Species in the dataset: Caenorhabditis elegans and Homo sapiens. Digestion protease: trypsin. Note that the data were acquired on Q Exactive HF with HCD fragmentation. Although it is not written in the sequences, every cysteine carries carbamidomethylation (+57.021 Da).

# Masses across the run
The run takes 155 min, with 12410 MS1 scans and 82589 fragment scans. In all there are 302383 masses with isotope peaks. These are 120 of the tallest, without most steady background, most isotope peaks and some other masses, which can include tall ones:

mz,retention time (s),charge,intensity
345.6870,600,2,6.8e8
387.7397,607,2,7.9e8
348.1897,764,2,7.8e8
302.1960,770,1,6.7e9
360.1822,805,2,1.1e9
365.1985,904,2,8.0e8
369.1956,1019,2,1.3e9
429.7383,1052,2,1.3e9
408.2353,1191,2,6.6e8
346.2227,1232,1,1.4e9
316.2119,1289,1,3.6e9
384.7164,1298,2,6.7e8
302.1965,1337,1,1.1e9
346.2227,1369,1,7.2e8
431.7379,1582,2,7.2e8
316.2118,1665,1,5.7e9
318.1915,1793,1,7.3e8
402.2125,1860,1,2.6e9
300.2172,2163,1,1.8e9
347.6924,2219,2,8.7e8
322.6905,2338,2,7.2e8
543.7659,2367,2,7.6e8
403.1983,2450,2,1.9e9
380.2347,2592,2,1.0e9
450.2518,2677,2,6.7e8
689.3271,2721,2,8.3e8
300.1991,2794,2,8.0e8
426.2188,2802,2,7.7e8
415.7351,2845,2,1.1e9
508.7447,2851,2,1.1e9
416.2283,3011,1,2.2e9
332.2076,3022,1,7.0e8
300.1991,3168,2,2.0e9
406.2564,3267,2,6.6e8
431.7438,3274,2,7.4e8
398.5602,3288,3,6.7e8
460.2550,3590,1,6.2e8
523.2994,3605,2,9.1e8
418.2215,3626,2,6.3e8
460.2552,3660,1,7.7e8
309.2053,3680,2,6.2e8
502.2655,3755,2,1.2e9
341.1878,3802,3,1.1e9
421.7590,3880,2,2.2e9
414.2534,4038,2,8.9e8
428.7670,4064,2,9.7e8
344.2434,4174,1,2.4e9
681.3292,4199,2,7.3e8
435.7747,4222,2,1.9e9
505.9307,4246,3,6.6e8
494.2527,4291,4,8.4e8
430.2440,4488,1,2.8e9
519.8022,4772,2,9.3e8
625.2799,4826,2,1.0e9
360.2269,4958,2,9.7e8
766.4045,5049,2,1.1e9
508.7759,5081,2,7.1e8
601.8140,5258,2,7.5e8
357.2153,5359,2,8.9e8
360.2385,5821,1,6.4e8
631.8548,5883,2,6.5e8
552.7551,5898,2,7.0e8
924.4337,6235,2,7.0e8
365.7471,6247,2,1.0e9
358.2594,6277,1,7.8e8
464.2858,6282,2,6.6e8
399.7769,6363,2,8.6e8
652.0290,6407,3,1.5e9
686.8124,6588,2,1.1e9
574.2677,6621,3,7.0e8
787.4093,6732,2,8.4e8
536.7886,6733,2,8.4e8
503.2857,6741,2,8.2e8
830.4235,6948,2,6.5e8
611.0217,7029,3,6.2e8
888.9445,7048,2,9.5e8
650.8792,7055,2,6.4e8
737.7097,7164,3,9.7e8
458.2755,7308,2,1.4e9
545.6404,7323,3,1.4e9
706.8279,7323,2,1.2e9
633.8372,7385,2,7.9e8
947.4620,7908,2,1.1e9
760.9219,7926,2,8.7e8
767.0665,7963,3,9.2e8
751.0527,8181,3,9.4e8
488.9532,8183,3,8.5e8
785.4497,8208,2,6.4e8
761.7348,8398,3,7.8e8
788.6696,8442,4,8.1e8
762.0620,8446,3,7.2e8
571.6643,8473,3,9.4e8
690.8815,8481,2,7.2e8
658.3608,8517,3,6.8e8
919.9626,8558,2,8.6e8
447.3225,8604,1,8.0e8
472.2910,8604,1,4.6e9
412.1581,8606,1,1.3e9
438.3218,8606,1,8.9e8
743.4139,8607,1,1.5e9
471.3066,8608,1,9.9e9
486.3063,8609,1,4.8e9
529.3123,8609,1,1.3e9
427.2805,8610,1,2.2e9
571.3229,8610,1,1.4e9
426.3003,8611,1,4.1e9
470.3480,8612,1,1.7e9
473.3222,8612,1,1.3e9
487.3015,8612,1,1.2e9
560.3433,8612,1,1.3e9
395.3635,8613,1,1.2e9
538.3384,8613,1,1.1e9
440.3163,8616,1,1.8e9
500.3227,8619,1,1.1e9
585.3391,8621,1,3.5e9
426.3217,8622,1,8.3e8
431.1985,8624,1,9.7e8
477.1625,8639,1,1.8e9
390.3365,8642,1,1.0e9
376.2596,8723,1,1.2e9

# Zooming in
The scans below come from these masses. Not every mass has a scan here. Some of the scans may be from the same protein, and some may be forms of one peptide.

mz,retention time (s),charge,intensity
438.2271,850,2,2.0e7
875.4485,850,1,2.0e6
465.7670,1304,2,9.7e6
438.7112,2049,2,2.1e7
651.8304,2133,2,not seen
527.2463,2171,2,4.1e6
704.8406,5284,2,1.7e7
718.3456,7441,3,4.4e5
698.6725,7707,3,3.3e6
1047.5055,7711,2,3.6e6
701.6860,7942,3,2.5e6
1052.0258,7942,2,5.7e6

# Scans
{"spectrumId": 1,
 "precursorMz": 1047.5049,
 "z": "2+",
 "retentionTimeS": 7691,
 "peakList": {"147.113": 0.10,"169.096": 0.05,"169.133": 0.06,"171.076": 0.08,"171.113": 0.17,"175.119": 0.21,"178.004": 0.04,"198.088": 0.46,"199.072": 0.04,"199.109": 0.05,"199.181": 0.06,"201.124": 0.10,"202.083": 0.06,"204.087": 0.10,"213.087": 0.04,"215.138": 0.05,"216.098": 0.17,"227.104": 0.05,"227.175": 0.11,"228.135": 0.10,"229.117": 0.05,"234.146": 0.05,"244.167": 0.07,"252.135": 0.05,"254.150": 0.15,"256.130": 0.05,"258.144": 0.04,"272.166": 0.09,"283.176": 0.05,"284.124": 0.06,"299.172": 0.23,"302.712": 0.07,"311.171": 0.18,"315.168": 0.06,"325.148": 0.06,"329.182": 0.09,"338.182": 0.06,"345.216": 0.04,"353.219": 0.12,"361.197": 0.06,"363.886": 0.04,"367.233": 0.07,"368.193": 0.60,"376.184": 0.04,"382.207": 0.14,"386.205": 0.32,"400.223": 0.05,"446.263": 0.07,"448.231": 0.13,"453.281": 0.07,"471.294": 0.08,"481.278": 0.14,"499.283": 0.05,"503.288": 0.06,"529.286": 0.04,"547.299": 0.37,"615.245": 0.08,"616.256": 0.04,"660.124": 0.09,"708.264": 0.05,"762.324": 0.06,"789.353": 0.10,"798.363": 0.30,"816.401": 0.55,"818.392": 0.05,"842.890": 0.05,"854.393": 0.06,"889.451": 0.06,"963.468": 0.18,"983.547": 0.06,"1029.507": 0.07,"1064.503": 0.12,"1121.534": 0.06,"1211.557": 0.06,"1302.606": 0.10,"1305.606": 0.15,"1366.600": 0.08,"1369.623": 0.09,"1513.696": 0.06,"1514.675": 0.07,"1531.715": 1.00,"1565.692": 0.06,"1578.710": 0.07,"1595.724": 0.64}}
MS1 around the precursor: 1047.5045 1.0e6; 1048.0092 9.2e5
Potential peptides: {"AVQSLPEGTM[+15.9949]TFPGDVSWR": "99%"}
Assigned peaks: [(175.119, "y1"), (361.197, "y2"), (448.231, "y3"), (547.299, "y4"), (816.401, "y7"), (963.468, "y8"), (1211.557, "y10"), (1369.623, "y12"), (1595.724, "y14"), (798.363, "y14^2"), (171.113, "b2"), (299.172, "b3"), (386.205, "b4"), (499.283, "b5"), (529.286, "y4-H2O"), (1531.715, "y14-CH4SO"), (789.353, "y14-H2O^2"), (368.193, "b4-H2O"), (481.278, "b5-H2O"), (471.294, "a5"), (198.088, "int(QS-H2O)"), (199.109, "int(PE-CO)"), (201.124, "int(SL)"), (216.098, "int(QS)"), (227.104, "int(PE)"), (228.135, "int(VQ)"), (284.124, "int(PEG)"), (311.171, "int(QSL-H2O)"), (315.168, "int(VQS)"), (329.182, "int(QSL)")]

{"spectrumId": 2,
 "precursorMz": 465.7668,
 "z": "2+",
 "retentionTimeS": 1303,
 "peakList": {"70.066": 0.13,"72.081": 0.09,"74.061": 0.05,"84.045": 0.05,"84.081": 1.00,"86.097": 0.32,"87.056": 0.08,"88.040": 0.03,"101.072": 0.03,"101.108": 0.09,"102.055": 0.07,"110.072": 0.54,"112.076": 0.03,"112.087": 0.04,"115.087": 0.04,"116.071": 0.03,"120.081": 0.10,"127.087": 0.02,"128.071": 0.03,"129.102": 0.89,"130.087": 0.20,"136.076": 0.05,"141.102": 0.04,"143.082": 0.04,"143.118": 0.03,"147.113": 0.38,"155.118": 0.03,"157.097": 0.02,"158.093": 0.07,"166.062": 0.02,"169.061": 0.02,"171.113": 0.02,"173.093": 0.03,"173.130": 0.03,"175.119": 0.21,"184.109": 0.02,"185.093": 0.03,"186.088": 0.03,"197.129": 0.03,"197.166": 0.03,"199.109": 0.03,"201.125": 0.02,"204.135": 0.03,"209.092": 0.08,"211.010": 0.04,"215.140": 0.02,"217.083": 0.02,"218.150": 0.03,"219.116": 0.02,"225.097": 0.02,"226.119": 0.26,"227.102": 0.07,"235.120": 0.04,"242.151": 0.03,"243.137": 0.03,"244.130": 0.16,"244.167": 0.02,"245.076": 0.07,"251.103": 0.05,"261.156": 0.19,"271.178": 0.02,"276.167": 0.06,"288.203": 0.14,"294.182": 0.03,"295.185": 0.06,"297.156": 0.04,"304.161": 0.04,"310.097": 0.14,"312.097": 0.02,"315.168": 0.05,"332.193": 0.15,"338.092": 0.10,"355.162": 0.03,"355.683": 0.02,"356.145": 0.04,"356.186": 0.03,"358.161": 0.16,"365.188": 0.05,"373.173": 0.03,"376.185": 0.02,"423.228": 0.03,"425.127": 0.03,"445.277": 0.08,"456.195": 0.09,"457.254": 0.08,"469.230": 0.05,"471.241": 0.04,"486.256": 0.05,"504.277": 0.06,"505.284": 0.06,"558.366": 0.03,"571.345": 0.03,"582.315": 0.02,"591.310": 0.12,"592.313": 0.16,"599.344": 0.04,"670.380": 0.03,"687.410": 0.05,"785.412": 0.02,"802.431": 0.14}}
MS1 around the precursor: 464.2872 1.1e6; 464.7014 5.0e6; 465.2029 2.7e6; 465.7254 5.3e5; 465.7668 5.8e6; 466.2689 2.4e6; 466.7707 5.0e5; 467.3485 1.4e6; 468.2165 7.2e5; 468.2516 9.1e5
Potential peptides: {"KDELLANK": "99%"}
Assigned peaks: [(147.113, "y1"), (261.156, "y2"), (332.193, "y3"), (445.277, "y4"), (558.366, "y5"), (687.410, "y6"), (802.431, "y7"), (244.130, "b2"), (373.173, "b3"), (486.256, "b4"), (599.344, "b5"), (670.380, "b6"), (129.102, "y1-H2O"), (130.087, "y1-NH3"), (315.168, "y3-NH3"), (785.412, "y7-NH3"), (226.119, "b2-H2O"), (227.102, "b2-NH3"), (355.162, "b3-H2O"), (356.145, "b3-NH3"), (469.230, "b4-NH3"), (235.120, "b4-NH3^2"), (582.315, "b5-NH3"), (101.108, "a1"), (571.345, "a5"), (457.254, "p-NH3^2"), (358.161, "int(DEL)"), (84.045, "imm. E-H2O"), (84.081, "imm. K-NH3"), (86.097, "imm. L/I"), (87.056, "imm. N"), (88.040, "imm. D"), (102.055, "imm. E")]

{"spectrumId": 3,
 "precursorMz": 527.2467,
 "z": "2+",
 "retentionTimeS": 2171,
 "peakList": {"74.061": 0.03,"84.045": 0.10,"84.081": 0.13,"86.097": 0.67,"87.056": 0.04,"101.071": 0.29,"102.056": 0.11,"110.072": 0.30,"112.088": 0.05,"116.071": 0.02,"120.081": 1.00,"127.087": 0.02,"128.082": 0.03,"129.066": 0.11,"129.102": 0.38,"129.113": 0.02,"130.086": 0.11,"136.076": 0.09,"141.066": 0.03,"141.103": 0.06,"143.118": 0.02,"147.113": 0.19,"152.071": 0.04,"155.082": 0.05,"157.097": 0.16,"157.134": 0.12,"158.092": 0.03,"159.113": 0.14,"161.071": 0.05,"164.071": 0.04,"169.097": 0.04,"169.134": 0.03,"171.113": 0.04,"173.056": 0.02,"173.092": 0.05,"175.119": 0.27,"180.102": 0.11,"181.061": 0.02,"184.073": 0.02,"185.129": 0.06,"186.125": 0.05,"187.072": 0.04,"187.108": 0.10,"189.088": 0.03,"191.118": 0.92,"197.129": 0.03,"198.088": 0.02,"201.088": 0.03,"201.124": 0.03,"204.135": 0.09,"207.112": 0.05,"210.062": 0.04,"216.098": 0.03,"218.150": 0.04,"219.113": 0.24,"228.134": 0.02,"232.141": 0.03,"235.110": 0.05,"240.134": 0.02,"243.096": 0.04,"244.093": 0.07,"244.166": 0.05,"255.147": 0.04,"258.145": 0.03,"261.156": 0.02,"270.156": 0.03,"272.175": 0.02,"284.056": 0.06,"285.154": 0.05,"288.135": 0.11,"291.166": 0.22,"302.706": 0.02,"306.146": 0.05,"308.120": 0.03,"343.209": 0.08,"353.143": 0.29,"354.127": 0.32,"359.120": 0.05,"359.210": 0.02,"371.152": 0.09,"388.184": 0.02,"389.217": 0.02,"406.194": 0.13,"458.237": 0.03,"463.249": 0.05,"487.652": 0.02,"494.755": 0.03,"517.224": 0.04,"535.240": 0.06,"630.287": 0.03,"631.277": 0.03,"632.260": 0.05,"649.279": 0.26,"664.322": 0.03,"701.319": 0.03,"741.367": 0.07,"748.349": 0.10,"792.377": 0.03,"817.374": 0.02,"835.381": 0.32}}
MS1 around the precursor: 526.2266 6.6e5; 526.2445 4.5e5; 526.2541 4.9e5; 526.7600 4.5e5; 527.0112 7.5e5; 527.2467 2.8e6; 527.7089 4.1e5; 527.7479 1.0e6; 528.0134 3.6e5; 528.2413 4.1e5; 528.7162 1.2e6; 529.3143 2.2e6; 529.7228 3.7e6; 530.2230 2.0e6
Potential peptides: {"AFSVNEDSGK": "99%"}
Assigned peaks: [(147.113, "y1"), (204.135, "y2"), (291.166, "y3"), (406.194, "y4"), (535.240, "y5"), (649.279, "y6"), (748.349, "y7"), (835.381, "y8"), (219.113, "b2"), (306.146, "b3"), (129.102, "y1-H2O"), (130.086, "y1-NH3"), (186.125, "y2-H2O"), (187.108, "y2-NH3"), (388.184, "y4-H2O"), (517.224, "y5-H2O"), (817.374, "y8-H2O"), (288.135, "b3-H2O"), (630.287, "b6-H2O"), (631.277, "b6-NH3"), (191.118, "a2"), (207.112, "int(FS-CO)"), (216.098, "int(NE-CO)"), (235.110, "int(FS)"), (244.093, "int(NE)"), (359.120, "int(NED)"), (84.045, "imm. E-H2O"), (84.081, "imm. K-NH3"), (87.056, "imm. N"), (102.056, "imm. E"), (120.081, "imm. F")]

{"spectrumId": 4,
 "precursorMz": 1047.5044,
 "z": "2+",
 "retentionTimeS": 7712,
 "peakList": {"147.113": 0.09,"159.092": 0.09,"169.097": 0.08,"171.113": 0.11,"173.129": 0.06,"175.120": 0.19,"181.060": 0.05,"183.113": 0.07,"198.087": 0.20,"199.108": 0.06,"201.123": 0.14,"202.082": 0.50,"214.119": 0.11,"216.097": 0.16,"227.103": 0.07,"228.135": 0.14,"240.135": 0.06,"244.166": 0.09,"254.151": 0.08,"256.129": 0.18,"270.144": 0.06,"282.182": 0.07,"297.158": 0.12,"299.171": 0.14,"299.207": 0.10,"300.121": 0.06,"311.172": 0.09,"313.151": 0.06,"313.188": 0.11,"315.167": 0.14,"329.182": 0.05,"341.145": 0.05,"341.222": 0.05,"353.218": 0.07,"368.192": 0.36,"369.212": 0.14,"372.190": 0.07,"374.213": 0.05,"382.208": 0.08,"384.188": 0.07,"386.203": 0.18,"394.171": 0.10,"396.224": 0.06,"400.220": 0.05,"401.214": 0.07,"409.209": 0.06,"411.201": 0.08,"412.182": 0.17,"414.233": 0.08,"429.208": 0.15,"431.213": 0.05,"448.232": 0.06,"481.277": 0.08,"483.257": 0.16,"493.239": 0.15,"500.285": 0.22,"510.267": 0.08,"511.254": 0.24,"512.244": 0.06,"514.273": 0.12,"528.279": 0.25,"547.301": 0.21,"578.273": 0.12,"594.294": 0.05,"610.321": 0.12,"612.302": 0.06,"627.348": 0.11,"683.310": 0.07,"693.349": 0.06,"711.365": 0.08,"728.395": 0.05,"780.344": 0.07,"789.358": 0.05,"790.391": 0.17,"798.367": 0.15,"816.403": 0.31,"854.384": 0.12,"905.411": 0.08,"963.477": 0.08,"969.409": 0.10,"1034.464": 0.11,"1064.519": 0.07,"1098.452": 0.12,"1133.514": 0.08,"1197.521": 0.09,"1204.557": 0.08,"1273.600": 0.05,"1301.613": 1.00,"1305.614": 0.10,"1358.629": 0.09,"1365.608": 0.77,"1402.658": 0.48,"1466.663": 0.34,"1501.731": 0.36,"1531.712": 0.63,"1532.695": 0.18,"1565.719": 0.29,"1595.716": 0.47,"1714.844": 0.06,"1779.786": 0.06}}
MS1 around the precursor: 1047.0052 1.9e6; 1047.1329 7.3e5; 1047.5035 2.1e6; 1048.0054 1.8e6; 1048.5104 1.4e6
Same precursor as scan 1 and at about the same time. The peaks in common include scan 1's b4, y1, y3, y4, y7, y8, y14 and y14^2.
Potential peptides: {"AVQSLPEGTM[+15.9949]TFPGDVSWR": "99%"}
Assigned peaks: [(175.120, "y1"), (448.232, "y3"), (547.301, "y4"), (816.403, "y7"), (963.477, "y8"), (1064.519, "y9"), (1595.716, "y14"), (798.367, "y14^2"), (171.113, "b2"), (299.171, "b3"), (386.203, "b4"), (1531.712, "y14-CH4SO"), (789.358, "y14-H2O^2"), (368.192, "b4-H2O"), (481.277, "b5-H2O"), (1358.629, "b13-NH3"), (159.092, "imm. W")]
Another precursor seems to contribute: SNIGGVVTPAVEDFEGM[+15.9949]AQR (2+, m/z 1047.01): b2 202.082, b3 315.167, b4 372.190, y3 374.213, b5 429.208, b6 528.279, y5 578.273, b7 627.348, b8 728.395, y7 854.384, y8 969.409, y9 1098.452, y10 1197.521, y12 1365.608, y13 1466.663

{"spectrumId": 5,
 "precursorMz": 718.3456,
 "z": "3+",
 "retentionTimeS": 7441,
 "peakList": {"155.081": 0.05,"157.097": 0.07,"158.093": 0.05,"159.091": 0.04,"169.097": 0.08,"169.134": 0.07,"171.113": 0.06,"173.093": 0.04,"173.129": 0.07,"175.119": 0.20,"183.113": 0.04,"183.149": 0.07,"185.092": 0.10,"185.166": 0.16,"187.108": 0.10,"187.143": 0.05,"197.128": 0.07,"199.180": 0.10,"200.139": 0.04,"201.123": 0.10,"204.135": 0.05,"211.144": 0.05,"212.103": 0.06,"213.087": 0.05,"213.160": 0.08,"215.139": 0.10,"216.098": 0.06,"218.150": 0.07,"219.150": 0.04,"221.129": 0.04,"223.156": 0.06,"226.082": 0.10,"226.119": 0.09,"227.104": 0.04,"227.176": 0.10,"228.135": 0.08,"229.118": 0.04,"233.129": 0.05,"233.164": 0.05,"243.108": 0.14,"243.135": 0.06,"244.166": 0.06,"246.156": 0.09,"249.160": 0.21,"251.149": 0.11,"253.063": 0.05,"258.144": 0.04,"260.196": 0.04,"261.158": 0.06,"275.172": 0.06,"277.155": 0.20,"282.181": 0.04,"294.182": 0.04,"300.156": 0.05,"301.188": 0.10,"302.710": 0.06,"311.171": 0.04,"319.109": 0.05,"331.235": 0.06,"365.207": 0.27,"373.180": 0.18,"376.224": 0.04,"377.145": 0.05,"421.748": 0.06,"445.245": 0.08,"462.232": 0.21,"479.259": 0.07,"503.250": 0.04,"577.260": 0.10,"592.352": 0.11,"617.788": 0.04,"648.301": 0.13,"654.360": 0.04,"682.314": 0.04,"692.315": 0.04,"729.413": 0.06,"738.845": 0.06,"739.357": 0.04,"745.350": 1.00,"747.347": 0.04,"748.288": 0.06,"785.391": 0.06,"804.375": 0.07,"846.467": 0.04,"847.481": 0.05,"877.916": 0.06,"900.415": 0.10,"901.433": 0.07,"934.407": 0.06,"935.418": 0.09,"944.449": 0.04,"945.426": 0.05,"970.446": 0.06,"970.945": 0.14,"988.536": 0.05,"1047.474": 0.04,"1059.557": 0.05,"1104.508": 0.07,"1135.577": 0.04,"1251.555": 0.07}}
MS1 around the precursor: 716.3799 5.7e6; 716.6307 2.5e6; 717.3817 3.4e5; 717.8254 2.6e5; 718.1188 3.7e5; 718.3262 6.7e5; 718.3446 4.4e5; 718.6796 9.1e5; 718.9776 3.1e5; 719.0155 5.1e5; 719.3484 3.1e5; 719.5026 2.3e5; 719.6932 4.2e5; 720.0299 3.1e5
Potential peptides: {"LYVSVFGGDEANGVPADSEAR": "90%"}
Assigned peaks: [(175.119, "y1"), (246.156, "y2"), (462.232, "y4"), (577.260, "y5"), (648.301, "y6"), (745.350, "y7"), (373.180, "y7^2"), (901.433, "y9"), (277.155, "b2"), (376.224, "b3"), (158.093, "y1-NH3"), (445.245, "b4-H2O"), (249.160, "a2"), (243.108, "int(ANG)"), (377.145, "int(FGGD)")]

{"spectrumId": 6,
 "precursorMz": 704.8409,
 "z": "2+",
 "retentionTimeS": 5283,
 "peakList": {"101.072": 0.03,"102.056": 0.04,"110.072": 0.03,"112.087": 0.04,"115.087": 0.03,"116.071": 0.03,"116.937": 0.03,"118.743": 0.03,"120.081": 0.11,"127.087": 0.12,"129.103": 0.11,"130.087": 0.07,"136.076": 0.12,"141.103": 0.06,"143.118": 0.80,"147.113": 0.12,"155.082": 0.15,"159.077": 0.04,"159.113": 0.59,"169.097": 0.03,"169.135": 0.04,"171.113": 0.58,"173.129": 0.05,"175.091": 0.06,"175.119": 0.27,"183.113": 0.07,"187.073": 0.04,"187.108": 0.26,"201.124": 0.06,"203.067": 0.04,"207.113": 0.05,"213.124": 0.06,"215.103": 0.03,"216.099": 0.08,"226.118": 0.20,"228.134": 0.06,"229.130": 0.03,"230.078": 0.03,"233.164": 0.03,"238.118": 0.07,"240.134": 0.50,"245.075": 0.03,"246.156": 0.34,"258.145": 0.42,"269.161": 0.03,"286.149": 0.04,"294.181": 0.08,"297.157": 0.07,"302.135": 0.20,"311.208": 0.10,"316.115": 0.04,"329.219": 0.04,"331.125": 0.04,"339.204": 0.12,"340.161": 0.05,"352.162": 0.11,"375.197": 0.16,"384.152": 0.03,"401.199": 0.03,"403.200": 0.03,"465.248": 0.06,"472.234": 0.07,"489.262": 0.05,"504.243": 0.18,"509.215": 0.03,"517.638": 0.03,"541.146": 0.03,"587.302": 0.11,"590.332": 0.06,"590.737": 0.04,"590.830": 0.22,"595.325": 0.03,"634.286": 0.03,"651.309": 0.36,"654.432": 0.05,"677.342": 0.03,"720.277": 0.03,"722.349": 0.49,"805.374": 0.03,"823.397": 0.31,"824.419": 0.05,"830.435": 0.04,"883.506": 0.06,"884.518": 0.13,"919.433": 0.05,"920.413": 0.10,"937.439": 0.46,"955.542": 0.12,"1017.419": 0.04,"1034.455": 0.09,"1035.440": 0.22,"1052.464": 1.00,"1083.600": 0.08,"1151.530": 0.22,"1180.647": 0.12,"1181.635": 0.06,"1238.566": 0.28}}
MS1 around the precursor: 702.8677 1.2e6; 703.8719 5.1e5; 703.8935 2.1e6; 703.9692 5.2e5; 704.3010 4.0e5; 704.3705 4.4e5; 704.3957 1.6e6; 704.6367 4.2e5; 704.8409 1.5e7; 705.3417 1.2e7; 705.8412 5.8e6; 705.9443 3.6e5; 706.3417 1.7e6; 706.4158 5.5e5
Potential peptides: {"GLSVDNTAFEEAR": "99%"}
Assigned peaks: [(175.119, "y1"), (246.156, "y2"), (375.197, "y3"), (504.243, "y4"), (651.309, "y5"), (722.349, "y6"), (823.397, "y7"), (937.439, "y8"), (1052.464, "y9"), (1151.530, "y10"), (1238.566, "y11"), (171.113, "b2"), (258.145, "b3"), (229.130, "y2-NH3"), (634.286, "y5-NH3"), (403.200, "y7-H2O^2"), (919.433, "y8-H2O"), (920.413, "y8-NH3"), (1034.455, "y9-H2O"), (1035.440, "y9-NH3"), (240.134, "b3-H2O"), (339.204, "b4-H2O"), (143.118, "a2"), (159.113, "int(SV-CO)"), (169.097, "int(SV-H2O)"), (173.129, "int(LS-CO)"), (183.113, "int(LS-H2O)"), (187.108, "int(SV)"), (201.124, "int(LS)"), (215.103, "int(VD)"), (216.099, "int(NT)"), (230.078, "int(DN)"), (302.135, "int(SVD)"), (331.125, "int(DNT)"), (102.056, "imm. E"), (112.087, "imm. R-NH3"), (120.081, "imm. F")]

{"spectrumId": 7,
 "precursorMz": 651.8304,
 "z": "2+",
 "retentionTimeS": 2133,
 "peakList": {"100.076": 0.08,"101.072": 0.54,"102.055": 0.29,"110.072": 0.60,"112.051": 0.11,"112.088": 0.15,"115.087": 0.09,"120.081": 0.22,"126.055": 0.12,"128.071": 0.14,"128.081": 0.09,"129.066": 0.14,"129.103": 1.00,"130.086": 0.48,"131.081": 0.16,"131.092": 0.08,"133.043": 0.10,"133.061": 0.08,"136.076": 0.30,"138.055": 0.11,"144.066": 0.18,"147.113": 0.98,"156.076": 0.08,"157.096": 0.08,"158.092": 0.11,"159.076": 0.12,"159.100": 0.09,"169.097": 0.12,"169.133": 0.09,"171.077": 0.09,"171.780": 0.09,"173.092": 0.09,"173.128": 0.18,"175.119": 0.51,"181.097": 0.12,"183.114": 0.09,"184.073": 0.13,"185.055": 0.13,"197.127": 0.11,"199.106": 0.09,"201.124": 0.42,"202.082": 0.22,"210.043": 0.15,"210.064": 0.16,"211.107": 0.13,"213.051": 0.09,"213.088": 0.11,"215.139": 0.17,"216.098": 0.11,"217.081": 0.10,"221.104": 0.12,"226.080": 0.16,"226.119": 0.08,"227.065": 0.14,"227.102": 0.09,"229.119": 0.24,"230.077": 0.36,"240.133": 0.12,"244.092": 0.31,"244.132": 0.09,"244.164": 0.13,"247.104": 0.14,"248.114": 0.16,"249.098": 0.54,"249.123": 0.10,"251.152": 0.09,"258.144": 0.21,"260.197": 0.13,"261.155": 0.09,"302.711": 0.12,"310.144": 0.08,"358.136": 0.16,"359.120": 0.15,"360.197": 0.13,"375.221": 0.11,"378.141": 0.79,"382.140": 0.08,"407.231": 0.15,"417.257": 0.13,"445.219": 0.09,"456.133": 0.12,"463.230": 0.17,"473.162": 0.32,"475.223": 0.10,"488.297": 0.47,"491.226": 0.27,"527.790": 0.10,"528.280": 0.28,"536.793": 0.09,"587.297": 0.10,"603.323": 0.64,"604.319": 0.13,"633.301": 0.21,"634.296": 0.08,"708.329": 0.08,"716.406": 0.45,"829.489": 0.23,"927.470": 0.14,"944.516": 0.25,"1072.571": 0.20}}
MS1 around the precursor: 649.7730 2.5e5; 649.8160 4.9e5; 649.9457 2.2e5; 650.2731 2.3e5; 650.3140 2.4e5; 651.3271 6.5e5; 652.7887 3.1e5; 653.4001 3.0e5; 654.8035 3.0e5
Potential peptides: {"NDQDLIDANRK as its M+1 isotope": "99%"}
Assigned peaks: [(147.113, "y1"), (417.257, "y3"), (488.297, "y4"), (603.323, "y5"), (716.406, "y6"), (829.489, "y7"), (944.516, "y8"), (1072.571, "y9"), (536.793, "y9^2"), (230.077, "b2"), (358.136, "b3"), (473.162, "b4"), (129.103, "y1-H2O"), (130.086, "y1-NH3"), (527.790, "y9-H2O^2"), (528.280, "y9-NH3^2"), (213.051, "b2-NH3"), (456.133, "b4-NH3"), (202.082, "a2"), (359.120, "int(DQD)"), (101.072, "imm. Q"), (112.088, "imm. R-NH3")]

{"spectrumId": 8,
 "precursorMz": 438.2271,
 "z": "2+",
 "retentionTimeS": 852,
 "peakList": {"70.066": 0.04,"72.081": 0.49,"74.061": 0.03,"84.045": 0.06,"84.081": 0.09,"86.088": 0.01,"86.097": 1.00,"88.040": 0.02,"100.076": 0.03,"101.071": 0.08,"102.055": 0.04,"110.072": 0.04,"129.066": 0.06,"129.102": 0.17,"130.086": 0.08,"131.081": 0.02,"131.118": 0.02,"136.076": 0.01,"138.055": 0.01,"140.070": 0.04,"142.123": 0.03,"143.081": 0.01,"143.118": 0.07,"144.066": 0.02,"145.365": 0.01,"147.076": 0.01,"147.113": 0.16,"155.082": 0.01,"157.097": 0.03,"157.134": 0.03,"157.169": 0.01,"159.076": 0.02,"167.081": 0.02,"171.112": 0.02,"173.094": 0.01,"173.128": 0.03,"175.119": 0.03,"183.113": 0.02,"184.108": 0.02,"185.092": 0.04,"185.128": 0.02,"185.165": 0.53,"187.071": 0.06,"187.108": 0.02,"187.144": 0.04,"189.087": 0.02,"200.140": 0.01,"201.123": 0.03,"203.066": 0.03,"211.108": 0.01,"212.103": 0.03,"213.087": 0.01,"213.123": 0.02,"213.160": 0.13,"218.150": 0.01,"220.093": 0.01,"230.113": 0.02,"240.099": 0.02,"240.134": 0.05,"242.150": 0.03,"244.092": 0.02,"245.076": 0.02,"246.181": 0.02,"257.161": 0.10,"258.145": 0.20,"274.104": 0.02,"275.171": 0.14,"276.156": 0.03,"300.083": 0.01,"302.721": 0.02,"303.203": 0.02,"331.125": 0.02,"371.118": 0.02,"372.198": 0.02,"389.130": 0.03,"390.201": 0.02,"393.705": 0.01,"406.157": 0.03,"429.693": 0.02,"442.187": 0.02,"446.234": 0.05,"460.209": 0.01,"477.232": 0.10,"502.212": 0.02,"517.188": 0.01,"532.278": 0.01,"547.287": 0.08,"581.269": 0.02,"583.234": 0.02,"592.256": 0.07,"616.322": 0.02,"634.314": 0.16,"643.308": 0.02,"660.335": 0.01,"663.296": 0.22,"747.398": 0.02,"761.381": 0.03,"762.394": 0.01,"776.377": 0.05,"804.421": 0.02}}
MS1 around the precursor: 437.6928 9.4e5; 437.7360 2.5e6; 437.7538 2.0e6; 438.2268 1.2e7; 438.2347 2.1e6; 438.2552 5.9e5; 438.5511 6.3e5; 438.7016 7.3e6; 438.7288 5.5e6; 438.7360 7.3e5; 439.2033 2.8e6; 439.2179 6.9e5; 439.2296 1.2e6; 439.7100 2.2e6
Potential peptides: {"VLADSDQK": "99%"}
Assigned peaks: [(147.113, "y1"), (275.171, "y2"), (390.201, "y3"), (477.232, "y4"), (592.256, "y5"), (663.296, "y6"), (776.377, "y7"), (213.160, "b2"), (129.102, "y1-H2O"), (130.086, "y1-NH3"), (257.161, "y2-H2O"), (258.145, "y2-NH3"), (460.209, "y4-NH3"), (230.113, "y4-H2O^2"), (185.165, "a2"), (157.134, "int(LA-CO)"), (159.076, "int(AD-CO)"), (185.128, "int(LA)"), (187.071, "int(AD)"), (203.066, "int(DS)"), (244.092, "int(DQ)"), (274.104, "int(ADS)"), (331.125, "int(SDQ)"), (389.130, "int(ADSD)"), (72.081, "imm. V"), (84.045, "imm. Q-NH3"), (84.081, "imm. K-NH3"), (86.097, "imm. L/I"), (88.040, "imm. D"), (101.071, "imm. Q")]

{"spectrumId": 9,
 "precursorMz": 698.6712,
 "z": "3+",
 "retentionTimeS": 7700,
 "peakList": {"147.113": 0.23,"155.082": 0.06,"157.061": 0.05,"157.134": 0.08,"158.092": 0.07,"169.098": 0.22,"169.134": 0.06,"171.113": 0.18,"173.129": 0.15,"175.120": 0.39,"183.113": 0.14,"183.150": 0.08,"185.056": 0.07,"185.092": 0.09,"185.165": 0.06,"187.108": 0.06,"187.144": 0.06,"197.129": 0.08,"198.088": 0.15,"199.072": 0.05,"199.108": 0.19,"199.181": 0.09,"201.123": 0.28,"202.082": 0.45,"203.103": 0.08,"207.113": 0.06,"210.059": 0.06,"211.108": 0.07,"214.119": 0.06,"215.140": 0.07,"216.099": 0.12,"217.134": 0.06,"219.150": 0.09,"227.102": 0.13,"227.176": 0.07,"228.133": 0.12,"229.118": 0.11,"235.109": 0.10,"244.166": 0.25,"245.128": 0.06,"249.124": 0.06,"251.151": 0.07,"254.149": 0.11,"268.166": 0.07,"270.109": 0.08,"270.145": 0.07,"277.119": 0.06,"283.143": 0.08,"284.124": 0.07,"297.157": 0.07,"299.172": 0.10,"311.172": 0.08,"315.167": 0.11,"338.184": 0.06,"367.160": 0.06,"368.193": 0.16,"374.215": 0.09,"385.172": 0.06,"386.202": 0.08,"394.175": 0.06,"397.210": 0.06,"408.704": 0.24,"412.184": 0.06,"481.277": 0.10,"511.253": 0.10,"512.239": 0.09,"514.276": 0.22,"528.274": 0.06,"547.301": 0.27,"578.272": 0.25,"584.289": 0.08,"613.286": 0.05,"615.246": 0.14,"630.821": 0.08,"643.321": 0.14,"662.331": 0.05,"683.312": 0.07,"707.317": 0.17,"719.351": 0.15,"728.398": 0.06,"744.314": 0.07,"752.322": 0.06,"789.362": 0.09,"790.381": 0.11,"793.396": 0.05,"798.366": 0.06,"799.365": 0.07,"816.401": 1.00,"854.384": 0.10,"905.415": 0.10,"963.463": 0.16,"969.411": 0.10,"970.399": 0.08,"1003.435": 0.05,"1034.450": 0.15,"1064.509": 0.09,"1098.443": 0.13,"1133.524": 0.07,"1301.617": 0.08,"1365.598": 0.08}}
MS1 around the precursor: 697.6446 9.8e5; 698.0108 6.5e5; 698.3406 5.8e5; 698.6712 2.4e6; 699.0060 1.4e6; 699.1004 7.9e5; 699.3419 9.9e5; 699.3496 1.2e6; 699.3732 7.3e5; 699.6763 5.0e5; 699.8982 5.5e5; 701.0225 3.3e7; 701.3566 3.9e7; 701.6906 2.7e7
The same neutral mass as scan 4, in a different charge state and at about the same time. The peaks in common include scan 4's b3, b4, y1, y4, y7, y8, y9 and y14^2.
Potential peptides: {"AVQSLPEGTM[+15.9949]TFPGDVSWR": "99%"}
Assigned peaks: [(175.120, "y1"), (547.301, "y4"), (662.331, "y5"), (719.351, "y6"), (816.401, "y7"), (408.704, "y7^2"), (963.463, "y8"), (1064.509, "y9"), (798.366, "y14^2"), (171.113, "b2"), (299.172, "b3"), (386.202, "b4"), (158.092, "y1-NH3"), (799.365, "y7-NH3"), (789.362, "y14-H2O^2"), (368.193, "b4-H2O"), (481.277, "b5-H2O"), (270.109, "int(PGD)"), (284.124, "int(PEG)"), (297.157, "int(VQS-H2O)"), (315.167, "int(VQS)"), (385.172, "int(PEGT)"), (397.210, "int(LPEG)")]

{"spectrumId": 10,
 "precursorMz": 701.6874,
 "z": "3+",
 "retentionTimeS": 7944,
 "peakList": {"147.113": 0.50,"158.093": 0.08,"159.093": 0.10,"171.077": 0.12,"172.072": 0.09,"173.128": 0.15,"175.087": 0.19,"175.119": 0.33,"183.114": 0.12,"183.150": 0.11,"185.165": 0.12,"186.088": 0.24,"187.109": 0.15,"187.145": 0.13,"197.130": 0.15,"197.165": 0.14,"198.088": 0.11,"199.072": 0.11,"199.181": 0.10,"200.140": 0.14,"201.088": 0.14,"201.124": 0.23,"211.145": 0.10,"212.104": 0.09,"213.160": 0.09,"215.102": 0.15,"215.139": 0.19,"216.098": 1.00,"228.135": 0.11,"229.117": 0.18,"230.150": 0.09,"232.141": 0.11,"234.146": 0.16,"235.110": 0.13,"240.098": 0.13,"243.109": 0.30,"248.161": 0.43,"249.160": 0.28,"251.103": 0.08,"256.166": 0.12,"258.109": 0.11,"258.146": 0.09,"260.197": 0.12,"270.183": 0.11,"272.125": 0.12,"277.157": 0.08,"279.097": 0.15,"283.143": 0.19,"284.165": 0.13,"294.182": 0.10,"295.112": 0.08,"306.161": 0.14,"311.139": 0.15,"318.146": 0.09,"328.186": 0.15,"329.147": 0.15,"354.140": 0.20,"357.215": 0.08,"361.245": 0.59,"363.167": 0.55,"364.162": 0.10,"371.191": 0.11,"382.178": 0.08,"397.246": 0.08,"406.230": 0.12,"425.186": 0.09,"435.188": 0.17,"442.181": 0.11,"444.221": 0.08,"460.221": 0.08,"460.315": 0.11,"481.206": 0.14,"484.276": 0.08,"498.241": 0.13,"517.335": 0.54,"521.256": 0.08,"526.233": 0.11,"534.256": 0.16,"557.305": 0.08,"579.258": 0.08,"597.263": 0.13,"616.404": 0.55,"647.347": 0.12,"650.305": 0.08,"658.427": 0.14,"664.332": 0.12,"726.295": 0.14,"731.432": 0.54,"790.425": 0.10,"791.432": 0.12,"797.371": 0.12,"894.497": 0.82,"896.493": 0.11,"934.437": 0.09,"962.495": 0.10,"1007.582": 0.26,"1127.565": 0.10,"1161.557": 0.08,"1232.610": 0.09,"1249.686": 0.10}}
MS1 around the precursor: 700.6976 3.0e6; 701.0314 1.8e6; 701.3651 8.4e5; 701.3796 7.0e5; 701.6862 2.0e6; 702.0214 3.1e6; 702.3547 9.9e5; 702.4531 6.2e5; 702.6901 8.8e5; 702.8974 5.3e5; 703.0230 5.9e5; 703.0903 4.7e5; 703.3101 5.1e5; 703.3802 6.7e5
Potential peptides: {"TNFYAEQGGQIYDVGVLTK": "99%"}
Assigned peaks: [(147.113, "y1"), (248.161, "y2"), (361.245, "y3"), (460.315, "y4"), (517.335, "y5"), (616.404, "y6"), (731.432, "y7"), (894.497, "y8"), (1007.582, "y9"), (1249.686, "y12"), (216.098, "b2"), (363.167, "b3"), (526.233, "b4"), (597.263, "b5"), (230.150, "y2-H2O"), (357.215, "y7-H2O^2"), (198.088, "b2-H2O"), (199.072, "b2-NH3"), (579.258, "b5-H2O"), (243.109, "int(QGG)"), (256.166, "int(VGV)"), (270.183, "int(GVL)"), (272.125, "int(DVG)"), (329.147, "int(AEQ)"), (371.191, "int(DVGV)"), (382.178, "int(FYA)"), (425.186, "int(NFY)"), (435.188, "int(YDVG)")]
Another precursor seems to contribute: KIDVLTSIALNHFEDATSK (3+, m/z 701.38): y2 234.146, y4 406.230, y5 521.256, y6 650.305, y7 797.371, y10 1161.557

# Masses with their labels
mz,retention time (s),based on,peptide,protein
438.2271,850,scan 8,VLADSDQK,aars-2
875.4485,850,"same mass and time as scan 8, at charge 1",VLADSDQK,aars-2
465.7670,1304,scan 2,KDELLANK,aars-2
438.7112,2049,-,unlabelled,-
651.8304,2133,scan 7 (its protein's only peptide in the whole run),NDQDLIDANRK as its M+1 isotope,atg-16.2 (rests on one peptide)
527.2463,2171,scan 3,AFSVNEDSGK,aars-2
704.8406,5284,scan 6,GLSVDNTAFEEAR,aars-2
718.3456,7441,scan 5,LYVSVFGGDEANGVPADSEAR,aars-2
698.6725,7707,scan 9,AVQSLPEGTM[+15.9949]TFPGDVSWR,aars-2
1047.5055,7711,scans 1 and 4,AVQSLPEGTM[+15.9949]TFPGDVSWR,aars-2
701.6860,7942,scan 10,TNFYAEQGGQIYDVGVLTK,aars-2
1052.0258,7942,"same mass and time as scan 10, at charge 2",TNFYAEQGGQIYDVGVLTK,aars-2

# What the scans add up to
- Scans 1, 2, 3, 4, 5, 6, 8, 9 and 10: 7 peptides of Alanine--tRNA ligase, cytoplasmic (aars-2, O01541). These scans cover residues 133-153, 396-414, 434-446, 536-554, 619-626, 785-792 and 893-902 of its 968 residues.